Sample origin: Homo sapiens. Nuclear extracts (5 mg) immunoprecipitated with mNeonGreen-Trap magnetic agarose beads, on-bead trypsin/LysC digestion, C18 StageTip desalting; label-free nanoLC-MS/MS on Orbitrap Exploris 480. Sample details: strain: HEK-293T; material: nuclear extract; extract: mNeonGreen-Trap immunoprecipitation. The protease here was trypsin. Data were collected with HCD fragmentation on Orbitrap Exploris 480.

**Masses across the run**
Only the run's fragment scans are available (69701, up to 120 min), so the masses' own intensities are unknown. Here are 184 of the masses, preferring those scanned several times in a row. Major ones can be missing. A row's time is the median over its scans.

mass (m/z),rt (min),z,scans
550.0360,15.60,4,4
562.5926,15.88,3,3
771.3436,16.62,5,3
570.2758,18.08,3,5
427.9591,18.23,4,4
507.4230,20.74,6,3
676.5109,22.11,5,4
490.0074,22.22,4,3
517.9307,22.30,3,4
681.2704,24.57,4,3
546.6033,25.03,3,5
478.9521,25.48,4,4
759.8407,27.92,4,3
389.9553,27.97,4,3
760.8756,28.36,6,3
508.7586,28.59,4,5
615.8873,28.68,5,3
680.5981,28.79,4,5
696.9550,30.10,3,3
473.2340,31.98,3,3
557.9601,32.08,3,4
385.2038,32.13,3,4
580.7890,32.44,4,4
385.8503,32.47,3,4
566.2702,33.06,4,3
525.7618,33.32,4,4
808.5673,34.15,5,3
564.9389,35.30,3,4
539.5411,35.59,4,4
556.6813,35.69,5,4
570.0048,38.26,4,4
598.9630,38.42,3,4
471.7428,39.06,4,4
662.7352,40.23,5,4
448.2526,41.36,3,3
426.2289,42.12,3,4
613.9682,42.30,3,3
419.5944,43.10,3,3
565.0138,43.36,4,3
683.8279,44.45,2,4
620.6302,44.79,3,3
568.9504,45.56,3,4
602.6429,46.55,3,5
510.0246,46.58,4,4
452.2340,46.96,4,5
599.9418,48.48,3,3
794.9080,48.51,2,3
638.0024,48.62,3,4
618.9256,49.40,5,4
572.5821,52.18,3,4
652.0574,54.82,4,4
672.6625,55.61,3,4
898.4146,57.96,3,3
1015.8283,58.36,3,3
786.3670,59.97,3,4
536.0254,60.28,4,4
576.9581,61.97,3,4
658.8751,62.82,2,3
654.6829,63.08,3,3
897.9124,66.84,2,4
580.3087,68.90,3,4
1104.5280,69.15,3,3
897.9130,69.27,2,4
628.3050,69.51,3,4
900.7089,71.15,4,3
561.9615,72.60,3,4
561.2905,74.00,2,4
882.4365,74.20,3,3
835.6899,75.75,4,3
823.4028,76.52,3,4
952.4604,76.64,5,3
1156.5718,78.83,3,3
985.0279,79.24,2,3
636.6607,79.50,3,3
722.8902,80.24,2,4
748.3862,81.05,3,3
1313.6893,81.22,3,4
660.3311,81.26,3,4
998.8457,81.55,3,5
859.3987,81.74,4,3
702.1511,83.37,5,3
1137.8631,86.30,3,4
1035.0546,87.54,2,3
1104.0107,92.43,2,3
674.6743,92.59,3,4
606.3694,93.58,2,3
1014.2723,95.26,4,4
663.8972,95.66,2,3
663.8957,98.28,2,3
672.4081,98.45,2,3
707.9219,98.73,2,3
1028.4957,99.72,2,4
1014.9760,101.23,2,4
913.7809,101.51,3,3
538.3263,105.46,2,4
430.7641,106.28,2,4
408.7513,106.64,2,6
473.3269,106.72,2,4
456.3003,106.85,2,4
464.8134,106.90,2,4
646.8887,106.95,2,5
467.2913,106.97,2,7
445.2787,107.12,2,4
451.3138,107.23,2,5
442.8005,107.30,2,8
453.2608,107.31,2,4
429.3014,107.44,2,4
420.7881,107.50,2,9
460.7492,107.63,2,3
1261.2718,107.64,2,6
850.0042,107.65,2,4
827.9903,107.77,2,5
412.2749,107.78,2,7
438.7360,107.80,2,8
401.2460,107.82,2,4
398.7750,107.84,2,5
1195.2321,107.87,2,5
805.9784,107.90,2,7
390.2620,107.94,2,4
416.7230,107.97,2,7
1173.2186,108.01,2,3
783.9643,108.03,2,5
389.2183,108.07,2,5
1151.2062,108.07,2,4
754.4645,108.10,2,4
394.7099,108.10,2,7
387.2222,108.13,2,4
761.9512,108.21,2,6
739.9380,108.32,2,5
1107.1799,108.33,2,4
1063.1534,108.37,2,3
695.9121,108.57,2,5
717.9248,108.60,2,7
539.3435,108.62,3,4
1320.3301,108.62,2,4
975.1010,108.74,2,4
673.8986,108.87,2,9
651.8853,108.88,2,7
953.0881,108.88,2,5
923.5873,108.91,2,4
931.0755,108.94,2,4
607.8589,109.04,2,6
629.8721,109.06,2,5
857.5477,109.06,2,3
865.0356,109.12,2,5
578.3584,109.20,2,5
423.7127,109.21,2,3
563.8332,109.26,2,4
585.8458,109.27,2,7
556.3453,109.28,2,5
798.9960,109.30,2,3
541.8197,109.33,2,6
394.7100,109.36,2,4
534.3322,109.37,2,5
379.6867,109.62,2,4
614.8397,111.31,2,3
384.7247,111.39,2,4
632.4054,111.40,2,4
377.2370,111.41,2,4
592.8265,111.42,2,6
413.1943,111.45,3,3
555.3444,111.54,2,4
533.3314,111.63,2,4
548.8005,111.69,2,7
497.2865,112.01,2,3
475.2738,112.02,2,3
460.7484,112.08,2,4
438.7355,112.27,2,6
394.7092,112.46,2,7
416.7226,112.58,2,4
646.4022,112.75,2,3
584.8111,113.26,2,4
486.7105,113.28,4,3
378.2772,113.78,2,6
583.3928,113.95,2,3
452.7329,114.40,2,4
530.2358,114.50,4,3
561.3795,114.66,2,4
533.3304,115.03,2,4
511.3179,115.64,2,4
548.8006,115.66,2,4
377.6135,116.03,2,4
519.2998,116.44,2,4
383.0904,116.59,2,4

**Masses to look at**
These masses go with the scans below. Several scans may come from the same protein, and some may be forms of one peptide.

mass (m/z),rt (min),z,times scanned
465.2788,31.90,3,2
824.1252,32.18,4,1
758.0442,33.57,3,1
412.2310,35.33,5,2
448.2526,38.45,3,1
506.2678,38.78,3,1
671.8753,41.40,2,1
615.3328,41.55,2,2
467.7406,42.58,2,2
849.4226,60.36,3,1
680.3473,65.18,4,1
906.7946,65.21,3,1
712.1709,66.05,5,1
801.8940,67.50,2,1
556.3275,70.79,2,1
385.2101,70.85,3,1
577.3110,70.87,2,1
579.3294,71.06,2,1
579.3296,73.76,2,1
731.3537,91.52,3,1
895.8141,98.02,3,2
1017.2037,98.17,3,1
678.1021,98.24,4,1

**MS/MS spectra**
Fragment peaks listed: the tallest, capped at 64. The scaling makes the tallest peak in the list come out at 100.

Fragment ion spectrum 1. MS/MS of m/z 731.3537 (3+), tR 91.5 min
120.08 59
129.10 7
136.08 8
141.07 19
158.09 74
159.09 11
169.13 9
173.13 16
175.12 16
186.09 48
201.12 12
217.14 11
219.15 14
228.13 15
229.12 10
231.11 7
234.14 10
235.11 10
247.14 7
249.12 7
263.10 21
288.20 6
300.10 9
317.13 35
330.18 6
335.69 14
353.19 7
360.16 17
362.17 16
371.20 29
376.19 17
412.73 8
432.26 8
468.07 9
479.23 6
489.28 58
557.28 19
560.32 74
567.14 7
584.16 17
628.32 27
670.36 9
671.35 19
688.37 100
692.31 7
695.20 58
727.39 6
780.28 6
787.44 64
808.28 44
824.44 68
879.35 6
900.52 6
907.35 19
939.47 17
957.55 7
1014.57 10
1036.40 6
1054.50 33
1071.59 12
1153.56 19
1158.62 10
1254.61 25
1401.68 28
Match: NAMLDFVFTVDDPVAWHSK - 0.99
Explained peaks:
  234.14 y2
  371.20 y3
  557.28 y4
  628.32 y5
  727.39 y6
  824.44 y7
  412.73 y7++
  939.47 y8
  1054.50 y9
  1153.56 y10
  1254.61 y11
  1401.68 y12
  186.09 b2
  317.13 b3
  692.31 b6
  129.10 y1-H2O
  353.19 y3-H2O
  300.10 b3-NH3
  158.09 a2
  360.16 int(MLD)
  362.17 int(DFV)
  376.19 int(LDF)
  120.08 imm(F)
  159.09 imm(W)

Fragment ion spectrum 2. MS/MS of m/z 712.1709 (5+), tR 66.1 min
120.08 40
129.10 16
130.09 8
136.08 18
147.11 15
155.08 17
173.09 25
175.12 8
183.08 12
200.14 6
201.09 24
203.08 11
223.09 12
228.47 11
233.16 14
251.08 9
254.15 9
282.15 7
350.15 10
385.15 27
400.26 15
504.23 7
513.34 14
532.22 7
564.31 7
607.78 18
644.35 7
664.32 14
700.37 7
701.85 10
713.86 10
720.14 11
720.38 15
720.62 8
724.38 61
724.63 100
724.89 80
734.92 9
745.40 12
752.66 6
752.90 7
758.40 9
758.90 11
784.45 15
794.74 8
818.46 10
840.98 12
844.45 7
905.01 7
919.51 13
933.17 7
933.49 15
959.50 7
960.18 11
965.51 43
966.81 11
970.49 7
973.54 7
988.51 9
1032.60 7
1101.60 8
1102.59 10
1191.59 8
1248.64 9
Match: EAVCFIPGEGHTLQEHQIVLVEGGRTQDLPGVK - 0.90
Explained peaks:
  147.11 y1
  400.26 y4
  513.34 y5
  564.31 y11++
  734.92 y14++
  784.45 y15++
  840.98 y16++
  905.01 y17++
  973.54 y18++
  933.17 y26+++
  965.51 y27+++
  201.09 b2
  129.10 y1-H2O
  130.09 y1-NH3
  183.08 b2-H2O
  282.15 b3-H2O
  385.15 b4-H2O
  532.22 b5-H2O
  173.09 a2
  254.15 int(PGV)
  350.15 int(VCF)
  120.08 imm(F)
Looks chimeric with: STTLRVDQSILTGESVSVIK [z=3] - y8 818.46, y9 919.51, b9 988.51, y10 1032.60, b10 1101.60

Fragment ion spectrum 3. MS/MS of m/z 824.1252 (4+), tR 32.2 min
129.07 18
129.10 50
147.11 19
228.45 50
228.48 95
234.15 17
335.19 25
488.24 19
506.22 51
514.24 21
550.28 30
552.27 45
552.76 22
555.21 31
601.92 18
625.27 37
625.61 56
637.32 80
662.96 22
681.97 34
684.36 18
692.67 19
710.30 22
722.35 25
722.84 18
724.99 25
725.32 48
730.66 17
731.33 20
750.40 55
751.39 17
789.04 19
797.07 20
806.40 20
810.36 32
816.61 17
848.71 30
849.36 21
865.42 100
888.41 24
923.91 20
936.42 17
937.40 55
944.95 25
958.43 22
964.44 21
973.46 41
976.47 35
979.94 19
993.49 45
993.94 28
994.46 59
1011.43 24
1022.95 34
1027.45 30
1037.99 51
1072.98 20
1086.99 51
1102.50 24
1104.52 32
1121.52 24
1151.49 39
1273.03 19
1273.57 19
Match: DS[Phospho]GSHSQSRSPGRPTQGALGEQQDLSNTTSK - 0.25 / DSGSHSQSRS[Phospho]PGRPTQGALGEQQDLSNTTSK - 0.20 / DSGS[Phospho]HSQSRSPGRPTQGALGEQQDLSNTTSK - 0.20 / DSGSHS[Phospho]QSRSPGRPTQGALGEQQDLSNTTSK - 0.15
Explained peaks under the best match:
  147.11 y1
  234.15 y2
  335.19 y3
  550.28 y5
  637.32 y6
  750.40 y7
  865.42 y8
  993.49 y9
  555.21 b10++
  710.30 b13++
  506.22 b14+++
  937.40 b18++
  625.27 b18+++
  993.94 b19++
  662.96 b19+++
  681.97 b20+++
  1086.99 b21++
  724.99 b21+++
  810.36 b23+++
  848.71 b24+++
  129.10 y1-H2O
  976.47 y9-NH3
  488.24 y9-H2O++
  1104.52 y10-NH3
  552.27 y10-H2O++
  552.76 y10-NH3++
  1011.43 b10-H3PO4
  888.41 b18-H3PO4++
  944.95 b19-H3PO4++
  973.46 b20-H3PO4++
  1037.99 b21-H3PO4++
  129.07 int(GA)
  625.61 b18+++ 13C

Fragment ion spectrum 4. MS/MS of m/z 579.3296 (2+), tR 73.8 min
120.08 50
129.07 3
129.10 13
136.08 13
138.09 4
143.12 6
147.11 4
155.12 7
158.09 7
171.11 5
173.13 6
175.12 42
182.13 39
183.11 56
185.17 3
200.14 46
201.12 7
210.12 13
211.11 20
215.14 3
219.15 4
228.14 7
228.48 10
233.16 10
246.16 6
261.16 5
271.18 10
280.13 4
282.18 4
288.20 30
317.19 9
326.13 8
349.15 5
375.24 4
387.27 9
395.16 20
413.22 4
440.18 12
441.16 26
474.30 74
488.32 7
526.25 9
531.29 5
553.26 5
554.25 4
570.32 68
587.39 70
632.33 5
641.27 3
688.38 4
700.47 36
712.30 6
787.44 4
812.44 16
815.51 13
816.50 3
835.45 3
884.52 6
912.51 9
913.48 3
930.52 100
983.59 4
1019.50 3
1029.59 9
Match: QVS[Formyl]DLISVLR - 0.90
Explained peaks:
  175.12 y1
  288.20 y2
  387.27 y3
  474.30 y4
  587.39 y5
  700.47 y6
  815.51 y7
  930.52 y8
  1029.59 y9
  228.14 b2
  158.09 y1-NH3
  271.18 y2-NH3
  912.51 y8-H2O
  210.12 b2-H2O
  211.11 b2-NH3
  326.13 b3-NH3
  440.18 b4-H2O
  441.16 b4-NH3
  553.26 b5-H2O
  554.25 b5-NH3
  200.14 a2
  570.32 prec-H2O++
  173.13 int(IS-CO)
  183.11 int(IS-H2O)
  201.12 int(IS)

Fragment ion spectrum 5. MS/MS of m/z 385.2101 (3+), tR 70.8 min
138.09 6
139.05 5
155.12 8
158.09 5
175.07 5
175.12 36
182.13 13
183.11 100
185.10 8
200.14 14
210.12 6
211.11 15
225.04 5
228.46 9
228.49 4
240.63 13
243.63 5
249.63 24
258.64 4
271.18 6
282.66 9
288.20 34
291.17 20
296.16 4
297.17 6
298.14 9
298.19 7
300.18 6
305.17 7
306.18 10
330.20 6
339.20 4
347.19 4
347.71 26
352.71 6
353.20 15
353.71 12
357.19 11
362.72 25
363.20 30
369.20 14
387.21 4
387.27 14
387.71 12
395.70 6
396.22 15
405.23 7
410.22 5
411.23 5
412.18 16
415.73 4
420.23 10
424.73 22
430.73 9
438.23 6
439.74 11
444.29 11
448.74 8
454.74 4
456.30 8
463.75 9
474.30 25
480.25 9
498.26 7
Match: unassigned

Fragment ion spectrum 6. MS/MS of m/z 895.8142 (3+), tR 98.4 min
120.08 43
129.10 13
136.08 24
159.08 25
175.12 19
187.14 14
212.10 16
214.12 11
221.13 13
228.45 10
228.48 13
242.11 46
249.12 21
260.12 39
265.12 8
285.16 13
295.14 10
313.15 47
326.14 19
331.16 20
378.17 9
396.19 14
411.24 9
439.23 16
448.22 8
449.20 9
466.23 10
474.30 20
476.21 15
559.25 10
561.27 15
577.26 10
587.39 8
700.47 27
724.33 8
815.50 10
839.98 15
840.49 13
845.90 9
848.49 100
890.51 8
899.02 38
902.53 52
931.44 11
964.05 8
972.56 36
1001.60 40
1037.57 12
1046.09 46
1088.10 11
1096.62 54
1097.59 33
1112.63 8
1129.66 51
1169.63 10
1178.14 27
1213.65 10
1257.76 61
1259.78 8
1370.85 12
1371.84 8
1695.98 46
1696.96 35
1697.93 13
Compared with scan 4, the neutral mass is about 1527.78 Da heavier. Recurring here: that scan's y1, y4, y5, y6 and y7.
Match: TGTAYTFFTPNNIKQVSDLISVLR - 0.99
Explained peaks:
  175.12 y1
  474.30 y4
  587.39 y5
  700.47 y6
  815.50 y7
  902.53 y8
  1001.60 y9
  1129.66 y10
  1257.76 y11
  1370.85 y12
  1695.98 y15
  848.49 y15++
  899.02 y16++
  972.56 y17++
  1046.09 y18++
  1096.62 y19++
  1178.14 y20++
  1213.65 y21++
  159.08 b2
  260.12 b3
  331.16 b4
  1112.63 y10-NH3
  839.98 y15-NH3++
  890.51 y16-NH3++
  1037.57 y18-NH3++
  1088.10 y19-NH3++
  1169.63 y20-NH3++
  242.11 b3-H2O
  313.15 b4-H2O
  476.21 b5-H2O
  577.26 b6-H2O
  724.33 b7-H2O
  212.10 int(PN)
  221.13 int(TF-CO)
  249.12 int(TF)
  265.12 int(YT)
  295.14 int(FF)
  326.14 int(PNN)
  396.19 int(TFF)
  439.23 int(PNNI)
  120.08 imm(F)
  136.08 imm(Y)

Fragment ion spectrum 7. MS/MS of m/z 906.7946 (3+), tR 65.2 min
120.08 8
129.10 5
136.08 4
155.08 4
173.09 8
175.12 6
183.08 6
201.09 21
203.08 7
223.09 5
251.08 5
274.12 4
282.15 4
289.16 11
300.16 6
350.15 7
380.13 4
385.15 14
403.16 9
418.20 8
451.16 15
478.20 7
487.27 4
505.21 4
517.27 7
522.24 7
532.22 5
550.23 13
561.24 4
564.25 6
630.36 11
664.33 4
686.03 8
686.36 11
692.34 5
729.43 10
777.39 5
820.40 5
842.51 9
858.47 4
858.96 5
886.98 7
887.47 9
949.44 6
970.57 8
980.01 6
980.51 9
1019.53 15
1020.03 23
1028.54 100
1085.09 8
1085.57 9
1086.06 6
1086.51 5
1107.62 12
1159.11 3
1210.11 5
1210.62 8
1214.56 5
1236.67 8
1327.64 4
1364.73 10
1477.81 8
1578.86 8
Match: EAVCFIPGEGHTLQEHQIVLVEGGR - 0.99
Explained peaks:
  175.12 y1
  289.16 y3
  418.20 y4
  517.27 y5
  630.36 y6
  729.43 y7
  842.51 y8
  970.57 y9
  1107.62 y10
  1236.67 y11
  1364.73 y12
  1477.81 y13
  1578.86 y14
  858.47 y15++
  886.98 y16++
  980.01 y18++
  1028.54 y19++
  1210.11 y22++
  201.09 b2
  300.16 b3
  403.16 b4
  550.23 b5
  1019.53 y19-H2O++
  1020.03 y19-NH3++
  183.08 b2-H2O
  282.15 b3-H2O
  385.15 b4-H2O
  532.22 b5-H2O
  173.09 a2
  522.24 a5
  155.08 int(PG)
  203.08 int(VC)
  223.09 int(CF-CO)
  251.08 int(CF)
  274.12 int(AVC)
  350.15 int(VCF)
  478.20 int(PGEGH)
  120.08 imm(F)
  858.96 y15++ 13C
  887.47 y16++ 13C
  980.51 y18++ 13C
  1210.62 y22++ 13C

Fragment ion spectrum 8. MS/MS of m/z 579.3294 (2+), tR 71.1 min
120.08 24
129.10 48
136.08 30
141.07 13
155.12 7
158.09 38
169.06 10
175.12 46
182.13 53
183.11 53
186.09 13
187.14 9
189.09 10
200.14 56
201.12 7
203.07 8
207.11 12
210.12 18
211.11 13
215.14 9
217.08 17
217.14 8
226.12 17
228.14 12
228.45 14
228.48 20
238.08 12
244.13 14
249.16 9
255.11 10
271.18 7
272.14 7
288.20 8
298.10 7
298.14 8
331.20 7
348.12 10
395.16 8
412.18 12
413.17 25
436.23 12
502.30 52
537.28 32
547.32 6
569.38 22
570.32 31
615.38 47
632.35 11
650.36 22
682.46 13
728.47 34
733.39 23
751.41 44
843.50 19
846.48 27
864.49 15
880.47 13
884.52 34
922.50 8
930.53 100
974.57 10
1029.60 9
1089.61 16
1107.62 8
The same precursor as scan 4, but 3 min earlier. A modification may sit on another residue here, which would move the fragments between the two sites. The peaks in common include scan 4's b2, y1, y2, y8 and y9.
Match: QVSDLIS[Formyl]VLR - 0.90
Explained peaks:
  175.12 y1
  288.20 y2
  502.30 y4
  615.38 y5
  728.47 y6
  843.50 y7
  930.53 y8
  1029.60 y9
  228.14 b2
  158.09 y1-NH3
  271.18 y2-NH3
  210.12 b2-H2O
  211.11 b2-NH3
  298.14 b3-NH3
  412.18 b4-H2O
  413.17 b4-NH3
  200.14 a2
  570.32 prec-H2O++
  203.07 int(SD)

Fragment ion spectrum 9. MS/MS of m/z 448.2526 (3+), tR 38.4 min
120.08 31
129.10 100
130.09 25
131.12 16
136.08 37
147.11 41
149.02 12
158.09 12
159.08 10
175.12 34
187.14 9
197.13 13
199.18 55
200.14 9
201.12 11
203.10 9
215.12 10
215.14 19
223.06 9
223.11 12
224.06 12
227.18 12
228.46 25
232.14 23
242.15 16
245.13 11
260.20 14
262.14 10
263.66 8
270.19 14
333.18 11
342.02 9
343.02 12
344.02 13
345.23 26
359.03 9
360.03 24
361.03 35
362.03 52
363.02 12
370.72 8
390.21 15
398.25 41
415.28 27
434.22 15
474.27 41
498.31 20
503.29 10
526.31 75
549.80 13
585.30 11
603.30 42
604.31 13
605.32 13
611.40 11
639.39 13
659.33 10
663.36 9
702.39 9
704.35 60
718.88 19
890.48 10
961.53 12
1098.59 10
Match: RIQQLTEEIGR - 0.99
Explained peaks:
  175.12 y1
  232.14 y2
  345.23 y3
  474.27 y4
  603.30 y5
  704.35 y6
  270.19 b2
  398.25 b3
  526.31 b4
  263.66 b4++
  639.39 b5
  370.72 b6++
  158.09 y1-NH3
  215.12 y2-NH3
  585.30 y5-H2O
  498.31 a4
  611.40 a5

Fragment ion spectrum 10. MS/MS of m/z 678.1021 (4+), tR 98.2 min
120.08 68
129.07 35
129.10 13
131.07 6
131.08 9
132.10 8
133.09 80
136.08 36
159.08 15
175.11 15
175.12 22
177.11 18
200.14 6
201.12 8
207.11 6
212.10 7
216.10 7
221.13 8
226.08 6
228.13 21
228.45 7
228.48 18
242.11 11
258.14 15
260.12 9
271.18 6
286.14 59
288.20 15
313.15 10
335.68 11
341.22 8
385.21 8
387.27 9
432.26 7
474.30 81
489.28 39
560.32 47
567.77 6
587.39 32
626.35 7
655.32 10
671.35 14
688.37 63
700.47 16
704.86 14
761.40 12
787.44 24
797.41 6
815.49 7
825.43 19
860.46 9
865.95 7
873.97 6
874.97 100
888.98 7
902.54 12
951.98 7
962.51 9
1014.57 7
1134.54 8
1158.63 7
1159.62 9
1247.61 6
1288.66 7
Match: no confident match

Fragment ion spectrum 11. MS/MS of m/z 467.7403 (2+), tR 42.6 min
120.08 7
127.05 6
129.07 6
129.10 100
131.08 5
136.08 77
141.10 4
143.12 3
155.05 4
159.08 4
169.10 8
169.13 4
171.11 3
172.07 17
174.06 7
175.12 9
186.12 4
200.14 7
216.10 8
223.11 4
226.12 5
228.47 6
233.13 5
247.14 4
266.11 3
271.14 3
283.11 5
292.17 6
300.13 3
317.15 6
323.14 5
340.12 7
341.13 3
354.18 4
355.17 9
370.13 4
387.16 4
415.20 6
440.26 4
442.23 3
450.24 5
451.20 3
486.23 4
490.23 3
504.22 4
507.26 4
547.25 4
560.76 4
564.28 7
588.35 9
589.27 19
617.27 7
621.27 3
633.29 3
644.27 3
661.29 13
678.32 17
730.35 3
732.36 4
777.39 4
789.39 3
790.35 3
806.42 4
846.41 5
Match: no confident match

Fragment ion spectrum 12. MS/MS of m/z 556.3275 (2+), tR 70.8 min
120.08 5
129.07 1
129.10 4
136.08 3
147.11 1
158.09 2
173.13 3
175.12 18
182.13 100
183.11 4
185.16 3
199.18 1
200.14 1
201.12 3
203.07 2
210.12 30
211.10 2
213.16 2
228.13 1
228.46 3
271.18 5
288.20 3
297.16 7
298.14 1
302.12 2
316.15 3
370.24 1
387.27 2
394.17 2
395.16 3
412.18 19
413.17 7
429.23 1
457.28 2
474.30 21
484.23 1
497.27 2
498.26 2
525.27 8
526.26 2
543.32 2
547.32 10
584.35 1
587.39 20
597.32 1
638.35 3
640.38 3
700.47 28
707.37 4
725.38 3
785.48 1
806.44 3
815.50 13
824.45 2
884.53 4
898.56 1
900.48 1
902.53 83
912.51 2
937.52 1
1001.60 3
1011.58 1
Match: QVS[Dehydrated]DLISVLR - 0.45
Explained peaks:
  175.12 y1
  288.20 y2
  387.27 y3
  474.30 y4
  587.39 y5
  700.47 y6
  815.50 y7
  884.53 y8
  228.13 b2
  297.16 b3
  412.18 b4
  525.27 b5
  638.35 b6
  725.38 b7
  824.45 b8
  158.09 y1-NH3
  271.18 y2-NH3
  370.24 y3-NH3
  457.28 y4-NH3
  210.12 b2-H2O
  211.10 b2-NH3
  394.17 b4-H2O
  395.16 b4-NH3
  707.37 b7-H2O
  806.44 b8-H2O
  200.14 a2
  497.27 a5
  547.32 prec-H2O++
  173.13 int(IS-CO)
  183.11 int(IS-H2O)
  185.16 int(VL-CO)
  201.12 int(IS)
  213.16 int(VL)
  429.23 int(DLIS)

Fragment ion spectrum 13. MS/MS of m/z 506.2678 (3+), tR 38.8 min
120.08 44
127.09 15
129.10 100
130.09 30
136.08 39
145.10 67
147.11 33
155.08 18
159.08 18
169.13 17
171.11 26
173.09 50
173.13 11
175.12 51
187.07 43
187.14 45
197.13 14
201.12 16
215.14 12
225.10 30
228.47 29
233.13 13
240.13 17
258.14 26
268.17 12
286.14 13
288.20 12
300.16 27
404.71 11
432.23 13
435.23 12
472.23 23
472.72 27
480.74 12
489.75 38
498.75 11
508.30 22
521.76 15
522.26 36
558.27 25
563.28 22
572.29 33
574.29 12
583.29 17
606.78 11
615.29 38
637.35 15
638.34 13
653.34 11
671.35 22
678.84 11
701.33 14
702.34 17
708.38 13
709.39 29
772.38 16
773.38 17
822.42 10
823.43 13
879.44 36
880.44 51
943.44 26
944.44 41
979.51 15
Match: HSLGYLHTSFVQK - 0.99
Explained peaks:
  147.11 y1
  709.39 y6
  225.10 b2
  558.27 b5
  671.35 b6
  404.71 b7++
  498.75 b9++
  572.29 b10++
  129.10 y1-H2O
  130.09 y1-NH3
  258.14 y2-NH3
  638.34 y11-NH3++
  653.34 b6-H2O
  489.75 b9-H2O++
  563.28 b10-H2O++
  120.08 imm(F)
  136.08 imm(Y)

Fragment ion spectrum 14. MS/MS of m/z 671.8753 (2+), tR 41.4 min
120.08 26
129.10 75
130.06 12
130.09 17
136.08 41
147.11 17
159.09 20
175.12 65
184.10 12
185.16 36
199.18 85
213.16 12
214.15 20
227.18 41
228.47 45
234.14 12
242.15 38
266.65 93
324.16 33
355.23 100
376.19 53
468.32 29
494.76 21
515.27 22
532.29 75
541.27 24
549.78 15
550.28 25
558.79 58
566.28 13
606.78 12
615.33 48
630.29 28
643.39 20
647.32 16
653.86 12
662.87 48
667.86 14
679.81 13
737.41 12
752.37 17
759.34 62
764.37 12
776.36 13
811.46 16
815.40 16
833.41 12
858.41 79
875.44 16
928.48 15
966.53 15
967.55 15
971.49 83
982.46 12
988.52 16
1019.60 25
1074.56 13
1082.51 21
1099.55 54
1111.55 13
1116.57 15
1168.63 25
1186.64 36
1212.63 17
Match: LLQLVEDRGSGR - 0.99
Explained peaks:
  175.12 y1
  376.19 y4
  532.29 y5
  647.32 y6
  324.16 y6++
  776.36 y7
  875.44 y8
  988.52 y9
  494.76 y9++
  1116.57 y10
  558.79 y10++
  615.33 y11++
  227.18 b2
  355.23 b3
  468.32 b4
  811.46 b7
  967.55 b8
  1168.63 b11
  515.27 y5-NH3
  630.29 y6-NH3
  759.34 y7-NH3
  858.41 y8-NH3
  971.49 y9-NH3
  1099.55 y10-NH3
  549.78 y10-H2O++
  550.28 y10-NH3++
  1212.63 y11-NH3
  199.18 a2
  662.87 prec-H2O++
  185.16 int(LV-CO)
  213.16 int(LV)
  214.15 int(LQ-CO)
  242.15 int(LQ)

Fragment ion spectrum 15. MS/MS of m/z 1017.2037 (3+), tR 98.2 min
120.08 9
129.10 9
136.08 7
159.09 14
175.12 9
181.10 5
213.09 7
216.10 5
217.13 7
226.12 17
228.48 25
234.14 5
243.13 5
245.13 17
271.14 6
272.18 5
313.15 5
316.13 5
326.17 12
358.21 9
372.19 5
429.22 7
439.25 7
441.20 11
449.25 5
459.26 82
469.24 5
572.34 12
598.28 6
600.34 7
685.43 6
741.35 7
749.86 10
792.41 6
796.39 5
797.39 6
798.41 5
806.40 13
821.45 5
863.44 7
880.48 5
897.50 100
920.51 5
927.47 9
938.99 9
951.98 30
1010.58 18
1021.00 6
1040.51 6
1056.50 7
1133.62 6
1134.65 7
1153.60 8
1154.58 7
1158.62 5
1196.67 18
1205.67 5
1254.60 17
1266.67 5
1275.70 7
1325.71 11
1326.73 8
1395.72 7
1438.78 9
Match: VGNTSPDQKEPTPFIIEWIPDILPQSK - 0.99
Explained peaks:
  234.14 y2
  459.26 y4
  572.34 y5
  685.43 y6
  897.50 y8
  449.25 y8++
  1010.58 y9
  1196.67 y10
  1325.71 y11
  1438.78 y12
  271.14 b3
  372.19 b4
  1056.50 b10
  1254.60 b12
  749.86 b14++
  806.40 b15++
  880.48 y8-NH3
  741.35 b14-NH3++
  797.39 b15-H2O++
  129.10 a2
  213.09 int(PD)
  216.10 int(NT)
  217.13 int(PF-CO)
  226.12 int(PQ)
  243.13 int(IE)
  245.13 int(PF)
  313.15 int(PQS)
  316.13 int(EW)
  326.17 int(IPD)
  358.21 int(PFI)
  429.22 int(IEW)
  439.25 int(IPDI)
  469.24 int(PDQK)
  598.28 int(PDQKE)
  600.34 int(PFIIE)
  120.08 imm(F)
  159.09 imm(W)

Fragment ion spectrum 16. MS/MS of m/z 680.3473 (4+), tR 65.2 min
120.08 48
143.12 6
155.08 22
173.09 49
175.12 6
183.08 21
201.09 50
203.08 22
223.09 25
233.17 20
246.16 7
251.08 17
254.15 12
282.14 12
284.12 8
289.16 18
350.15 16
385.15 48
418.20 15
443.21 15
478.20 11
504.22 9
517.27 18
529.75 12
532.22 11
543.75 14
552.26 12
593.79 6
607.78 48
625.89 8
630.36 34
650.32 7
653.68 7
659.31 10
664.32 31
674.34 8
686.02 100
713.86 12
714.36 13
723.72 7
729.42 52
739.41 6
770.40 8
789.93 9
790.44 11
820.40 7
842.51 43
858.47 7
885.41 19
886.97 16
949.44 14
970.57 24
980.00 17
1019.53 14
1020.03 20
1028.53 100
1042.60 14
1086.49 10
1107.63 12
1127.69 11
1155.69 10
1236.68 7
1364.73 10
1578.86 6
The same neutral mass as scan 7, in a different charge state and at about the same time. Recurring here: that scan's y10, y11, y12, y14, y15++, y16++, y18++ and y19++.
Match: EAVCFIPGEGHTLQEHQIVLVEGGR - 0.99
Explained peaks:
  175.12 y1
  289.16 y3
  418.20 y4
  517.27 y5
  630.36 y6
  729.42 y7
  842.51 y8
  970.57 y9
  1107.63 y10
  1236.68 y11
  1364.73 y12
  739.41 y13++
  1578.86 y14
  789.93 y14++
  858.47 y15++
  886.97 y16++
  980.00 y18++
  653.68 y18+++
  1028.53 y19++
  686.02 y19+++
  723.72 y20+++
  201.09 b2
  1019.53 y19-H2O++
  1020.03 y19-NH3++
  183.08 b2-H2O
  282.14 b3-H2O
  385.15 b4-H2O
  532.22 b5-H2O
  173.09 a2
  155.08 int(PG)
  203.08 int(VC)
  223.09 int(CF-CO)
  251.08 int(CF)
  284.12 int(PGE)
  350.15 int(VCF)
  478.20 int(PGEGH)
  120.08 imm(F)
  790.44 y14++ 13C
Looks chimeric with: FTSLRPLLGGIPESGGPDAR [z=3] - y2 246.16, y7 659.31, y9 885.41, b10 1042.60, b11 1155.69

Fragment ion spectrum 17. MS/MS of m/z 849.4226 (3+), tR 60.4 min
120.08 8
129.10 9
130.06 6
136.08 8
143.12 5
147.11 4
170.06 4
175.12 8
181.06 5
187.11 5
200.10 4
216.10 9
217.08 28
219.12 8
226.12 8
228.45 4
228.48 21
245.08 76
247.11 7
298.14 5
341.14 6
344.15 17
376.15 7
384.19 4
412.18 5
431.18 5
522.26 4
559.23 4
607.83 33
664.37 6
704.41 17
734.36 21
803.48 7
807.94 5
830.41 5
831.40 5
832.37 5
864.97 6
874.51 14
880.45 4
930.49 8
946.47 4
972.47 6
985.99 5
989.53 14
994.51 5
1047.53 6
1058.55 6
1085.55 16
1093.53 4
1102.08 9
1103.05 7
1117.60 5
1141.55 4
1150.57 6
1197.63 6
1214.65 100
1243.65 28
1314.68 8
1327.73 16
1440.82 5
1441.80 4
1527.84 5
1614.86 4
Match: DEVSGAQMNSSLLPQDAVSSNLRK - 0.99
Explained peaks:
  147.11 y1
  704.41 y6
  803.48 y7
  874.51 y8
  989.53 y9
  1117.60 y10
  1214.65 y11
  607.83 y11++
  1327.73 y12
  664.37 y12++
  1440.82 y13
  1527.84 y14
  1614.86 y15
  807.94 y15++
  864.97 y16++
  930.49 y17++
  994.51 y18++
  1058.55 y20++
  1102.08 y21++
  245.08 b2
  344.15 b3
  431.18 b4
  559.23 b6
  129.10 y1-H2O
  1197.63 y11-NH3
  985.99 y18-NH3++
  1093.53 y21-NH3++
  217.08 a2
  187.11 int(VS)
  200.10 int(AQ)
  216.10 int(SGA)
  226.12 int(PQ)
  341.14 int(PQD)

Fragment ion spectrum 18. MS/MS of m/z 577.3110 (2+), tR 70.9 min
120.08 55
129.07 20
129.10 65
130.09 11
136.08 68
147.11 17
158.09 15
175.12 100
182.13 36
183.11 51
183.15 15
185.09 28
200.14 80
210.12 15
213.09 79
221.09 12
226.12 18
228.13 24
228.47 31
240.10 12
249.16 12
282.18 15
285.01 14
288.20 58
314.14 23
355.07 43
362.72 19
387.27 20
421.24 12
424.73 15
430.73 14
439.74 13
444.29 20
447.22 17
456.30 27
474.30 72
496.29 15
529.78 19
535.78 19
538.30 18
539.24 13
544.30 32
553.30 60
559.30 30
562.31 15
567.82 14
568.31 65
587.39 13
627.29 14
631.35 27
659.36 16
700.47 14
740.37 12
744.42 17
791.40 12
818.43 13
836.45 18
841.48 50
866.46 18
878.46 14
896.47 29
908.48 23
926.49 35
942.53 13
Against scan 8, this peptide measures about 4.04 Da lighter. Shared peaks include that scan's b2, y1 and y2. Moved by the same mass: that scan's y8 to 926.49.
Match: QVSDLISVLR, carrying an aluminium ion in place of three protons (+23.958 Da) at an undetermined site - 0.90
Explained peaks:
  175.12 y1
  288.20 y2
  387.27 y3
  474.30 y4
  587.39 y5
  700.47 y6
  926.49 y8
  228.13 b2
  158.09 y1-NH3
  908.48 y8-H2O
  210.12 b2-H2O
  200.14 a2
  568.31 prec-H2O++

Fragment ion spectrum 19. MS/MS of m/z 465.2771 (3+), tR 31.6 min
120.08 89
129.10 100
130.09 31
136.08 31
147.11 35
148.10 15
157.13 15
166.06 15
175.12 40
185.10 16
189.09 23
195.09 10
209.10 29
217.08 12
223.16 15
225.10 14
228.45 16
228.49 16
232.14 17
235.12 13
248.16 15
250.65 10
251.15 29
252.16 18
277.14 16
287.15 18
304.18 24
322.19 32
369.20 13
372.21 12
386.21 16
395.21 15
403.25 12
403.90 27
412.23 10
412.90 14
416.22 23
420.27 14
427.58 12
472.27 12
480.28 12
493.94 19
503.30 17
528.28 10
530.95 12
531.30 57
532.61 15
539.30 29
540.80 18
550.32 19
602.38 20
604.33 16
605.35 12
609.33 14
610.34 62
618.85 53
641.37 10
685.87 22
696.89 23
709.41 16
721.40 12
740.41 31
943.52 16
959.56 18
Match: IAHLAGVKDQLTK - 0.99
Explained peaks:
  147.11 y1
  248.16 y2
  604.33 y5
  959.56 y9
  480.28 y9++
  605.35 y11++
  403.90 y11+++
  427.58 y12+++
  322.19 b3
  129.10 y1-H2O
  130.09 y1-NH3
  472.27 y4-NH3
  304.18 b3-H2O
  157.13 a2

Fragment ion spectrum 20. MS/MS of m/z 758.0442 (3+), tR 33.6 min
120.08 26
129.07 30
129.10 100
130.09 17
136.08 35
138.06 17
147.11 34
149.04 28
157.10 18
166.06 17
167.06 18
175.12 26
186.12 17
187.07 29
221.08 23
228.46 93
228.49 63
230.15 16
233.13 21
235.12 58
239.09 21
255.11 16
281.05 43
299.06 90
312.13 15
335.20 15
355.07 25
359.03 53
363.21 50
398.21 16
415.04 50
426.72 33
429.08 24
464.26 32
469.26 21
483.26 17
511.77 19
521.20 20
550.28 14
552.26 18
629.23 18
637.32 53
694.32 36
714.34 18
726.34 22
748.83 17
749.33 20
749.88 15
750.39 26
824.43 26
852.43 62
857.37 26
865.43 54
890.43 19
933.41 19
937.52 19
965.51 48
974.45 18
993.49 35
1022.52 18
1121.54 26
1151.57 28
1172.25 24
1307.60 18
Match: SPGRPTQGALGEQQDLSNTTSK - 0.99
Explained peaks:
  147.11 y1
  335.20 y3
  550.28 y5
  637.32 y6
  750.39 y7
  865.43 y8
  993.49 y9
  1121.54 y10
  1307.60 y12
  398.21 b4
  852.43 b9
  426.72 b9++
  965.51 b10
  483.26 b10++
  1022.52 b11
  511.77 b11++
  1151.57 b12
  129.10 y1-H2O
  130.09 y1-NH3
  552.26 y10-H2O++
  157.10 a2
  937.52 a10

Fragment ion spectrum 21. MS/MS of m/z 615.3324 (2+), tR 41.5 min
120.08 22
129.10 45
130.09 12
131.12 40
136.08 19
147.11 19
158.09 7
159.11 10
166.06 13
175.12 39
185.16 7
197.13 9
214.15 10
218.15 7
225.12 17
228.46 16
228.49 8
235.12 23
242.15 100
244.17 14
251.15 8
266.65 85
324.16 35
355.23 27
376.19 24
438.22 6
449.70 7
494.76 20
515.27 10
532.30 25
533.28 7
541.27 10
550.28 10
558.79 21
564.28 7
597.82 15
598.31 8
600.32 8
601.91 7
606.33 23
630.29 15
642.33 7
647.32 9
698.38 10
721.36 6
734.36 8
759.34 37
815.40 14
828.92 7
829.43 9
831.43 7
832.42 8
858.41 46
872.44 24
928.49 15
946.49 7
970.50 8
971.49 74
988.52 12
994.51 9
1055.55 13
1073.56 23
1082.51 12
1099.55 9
Relative to scan 14, the neutral mass is about 113.09 Da lighter. The peaks in common include that scan's y1, y4, y5, y6, y6++, y9, y9++ and y10++. Moved by the same mass: that scan's b3 to 242.15 (b2 here), b4 to 355.23 (b3 here), b7 to 698.38 (b6 here), b11 to 1055.55 (b10 here).
Match: LQLVEDRGSGR - 0.99
Explained peaks:
  175.12 y1
  376.19 y4
  532.30 y5
  266.65 y5++
  647.32 y6
  324.16 y6++
  438.22 y8++
  988.52 y9
  494.76 y9++
  558.79 y10++
  242.15 b2
  355.23 b3
  698.38 b6
  1055.55 b10
  158.09 y1-NH3
  515.27 y5-NH3
  630.29 y6-NH3
  759.34 y7-NH3
  858.41 y8-NH3
  970.50 y9-H2O
  971.49 y9-NH3
  1099.55 y10-NH3
  550.28 y10-NH3++
  225.12 b2-NH3
  214.15 a2
  606.33 prec-H2O++

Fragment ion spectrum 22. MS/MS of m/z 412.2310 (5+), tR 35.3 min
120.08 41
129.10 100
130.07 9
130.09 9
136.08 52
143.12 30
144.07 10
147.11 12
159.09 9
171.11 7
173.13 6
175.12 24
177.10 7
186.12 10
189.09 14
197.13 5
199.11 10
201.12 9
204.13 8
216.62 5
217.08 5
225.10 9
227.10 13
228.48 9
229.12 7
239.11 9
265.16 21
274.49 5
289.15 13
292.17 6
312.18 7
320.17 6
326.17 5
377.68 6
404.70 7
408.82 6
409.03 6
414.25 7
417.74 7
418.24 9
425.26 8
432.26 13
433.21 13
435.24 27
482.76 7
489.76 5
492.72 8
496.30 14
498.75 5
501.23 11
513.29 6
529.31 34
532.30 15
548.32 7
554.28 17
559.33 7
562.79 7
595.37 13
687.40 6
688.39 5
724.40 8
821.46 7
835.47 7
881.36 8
Match: KDNRRPDLEIYKPGLSR - 0.90
Explained peaks:
  175.12 y1
  432.26 y4
  529.31 y5
  265.16 y5++
  562.79 b9++
  414.25 y4-H2O
  227.10 b2-NH3
  489.76 b8-NH3++
  554.28 b9-NH3++
  408.82 prec-NH3^5
  326.17 int(PDL)
  136.08 imm(Y)
  409.03 prec-NH3^5 13C
Looks chimeric with: DTGKTPVEPEVAIHR [z=4] - b2 217.08, y2 312.18, y3 425.26, y4 496.30, y5 595.37, y7 821.46

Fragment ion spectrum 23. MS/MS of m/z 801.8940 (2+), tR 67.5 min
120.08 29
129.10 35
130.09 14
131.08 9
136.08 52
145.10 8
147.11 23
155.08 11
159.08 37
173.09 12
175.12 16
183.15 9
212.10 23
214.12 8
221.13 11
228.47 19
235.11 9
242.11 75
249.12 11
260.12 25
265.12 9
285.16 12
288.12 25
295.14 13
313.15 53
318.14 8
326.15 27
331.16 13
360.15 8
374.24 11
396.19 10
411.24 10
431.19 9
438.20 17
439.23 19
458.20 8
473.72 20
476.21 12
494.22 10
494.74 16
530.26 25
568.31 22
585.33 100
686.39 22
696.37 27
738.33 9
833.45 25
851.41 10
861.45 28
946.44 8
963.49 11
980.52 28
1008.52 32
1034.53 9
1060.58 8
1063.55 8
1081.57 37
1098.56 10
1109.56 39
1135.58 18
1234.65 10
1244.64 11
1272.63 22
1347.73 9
Relative to scan 6, the neutral mass is about 1082.65 Da lighter. The peaks in common include scan 6's b2, b3 and b4.
Match: TGTAYT[Formyl]FFTPNNIK - 0.85
Explained peaks:
  147.11 y1
  374.24 y3
  585.33 y5
  686.39 y6
  833.45 y7
  980.52 y8
  1109.56 y9
  1272.63 y10
  159.08 b2
  260.12 b3
  331.16 b4
  494.22 b5
  129.10 y1-H2O
  130.09 y1-NH3
  568.31 y5-NH3
  963.49 y8-NH3
  242.11 b3-H2O
  313.15 b4-H2O
  476.21 b5-H2O
  131.08 a2
  145.10 int(TA-CO)
  155.08 int(TA-H2O)
  173.09 int(TA)
  212.10 int(PN)
  221.13 int(FT-CO)
  235.11 int(AY)
  249.12 int(FT)
  326.15 int(PNN)
  439.23 int(PNNI)
  120.08 imm(F)
  136.08 imm(Y)

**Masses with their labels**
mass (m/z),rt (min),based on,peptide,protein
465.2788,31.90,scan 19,IAHLAGVKDQLTK,TPR
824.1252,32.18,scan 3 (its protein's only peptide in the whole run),DS[Phospho]GSHSQSRSPGRPTQGALGEQQDLSNTTSK (site uncertain),GLI3 (rests on one peptide)
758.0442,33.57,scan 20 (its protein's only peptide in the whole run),SPGRPTQGALGEQQDLSNTTSK,GLI3 (rests on one peptide)
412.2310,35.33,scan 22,KDNRRPDLEIYKPGLSR,SMG6
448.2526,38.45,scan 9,RIQQLTEEIGR,TPR
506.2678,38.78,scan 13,HSLGYLHTSFVQK,C2orf42
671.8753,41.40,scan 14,LLQLVEDRGSGR,DDX5
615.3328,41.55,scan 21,LQLVEDRGSGR,DDX5
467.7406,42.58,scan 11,no label,-
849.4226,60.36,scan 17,DEVSGAQMNSSLLPQDAVSSNLRK,C2orf42
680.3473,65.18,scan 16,EAVCFIPGEGHTLQEHQIVLVEGGR,MRPS12
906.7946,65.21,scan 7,EAVCFIPGEGHTLQEHQIVLVEGGR,MRPS12
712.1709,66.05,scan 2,EAVCFIPGEGHTLQEHQIVLVEGGRTQDLPGVK,MRPS12
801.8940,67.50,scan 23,TGTAYT[Formyl]FFTPNNIK,DDX5
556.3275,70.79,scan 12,QVS[Dehydrated]DLISVLR (only a guess),"DDX5, if the peptide is right"
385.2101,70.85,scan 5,no label,-
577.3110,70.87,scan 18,"QVSDLISVLR plus an aluminium ion in place of three protons (+23.958 Da), site not determined",DDX5
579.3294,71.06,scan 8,QVSDLIS[Formyl]VLR,DDX5
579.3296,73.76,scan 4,QVS[Formyl]DLISVLR,DDX5
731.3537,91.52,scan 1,NAMLDFVFTVDDPVAWHSK,TAMM41
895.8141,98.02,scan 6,TGTAYTFFTPNNIKQVSDLISVLR,DDX5
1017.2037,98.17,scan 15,VGNTSPDQKEPTPFIIEWIPDILPQSK,C2orf42
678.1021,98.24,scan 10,no label,-

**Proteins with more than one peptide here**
- Scans 2, 7 and 16: 2 peptides of Small ribosomal subunit protein uS12m (MRPS12, O15235). These scans cover residues 90-122 of its 138 residues.
- Scans 3 and 20: 2 peptides of Transcriptional activator GLI3 (GLI3, P10071). These scans cover residues 655-685 of its 1580 residues.
- Scans 4, 6, 8, 14, 18, 21 and 23: 5 peptides of Probable ATP-dependent RNA helicase DDX5 (DDX5, P17844). These scans cover residues 438-461 and 471-482 of its 614 residues. Scan 12 may belong here too.
- Scans 9 and 19: 2 peptides of Nucleoprotein TPR (TPR, P12270). These scans cover residues 1367-1377 and 1564-1576 of its 2363 residues.
- Scans 13, 15 and 17: 3 peptides of Uncharacterized protein C2orf42 (C2orf42, Q9NWW7). These scans cover residues 199-211, 308-331 and 505-531 of its 574 residues.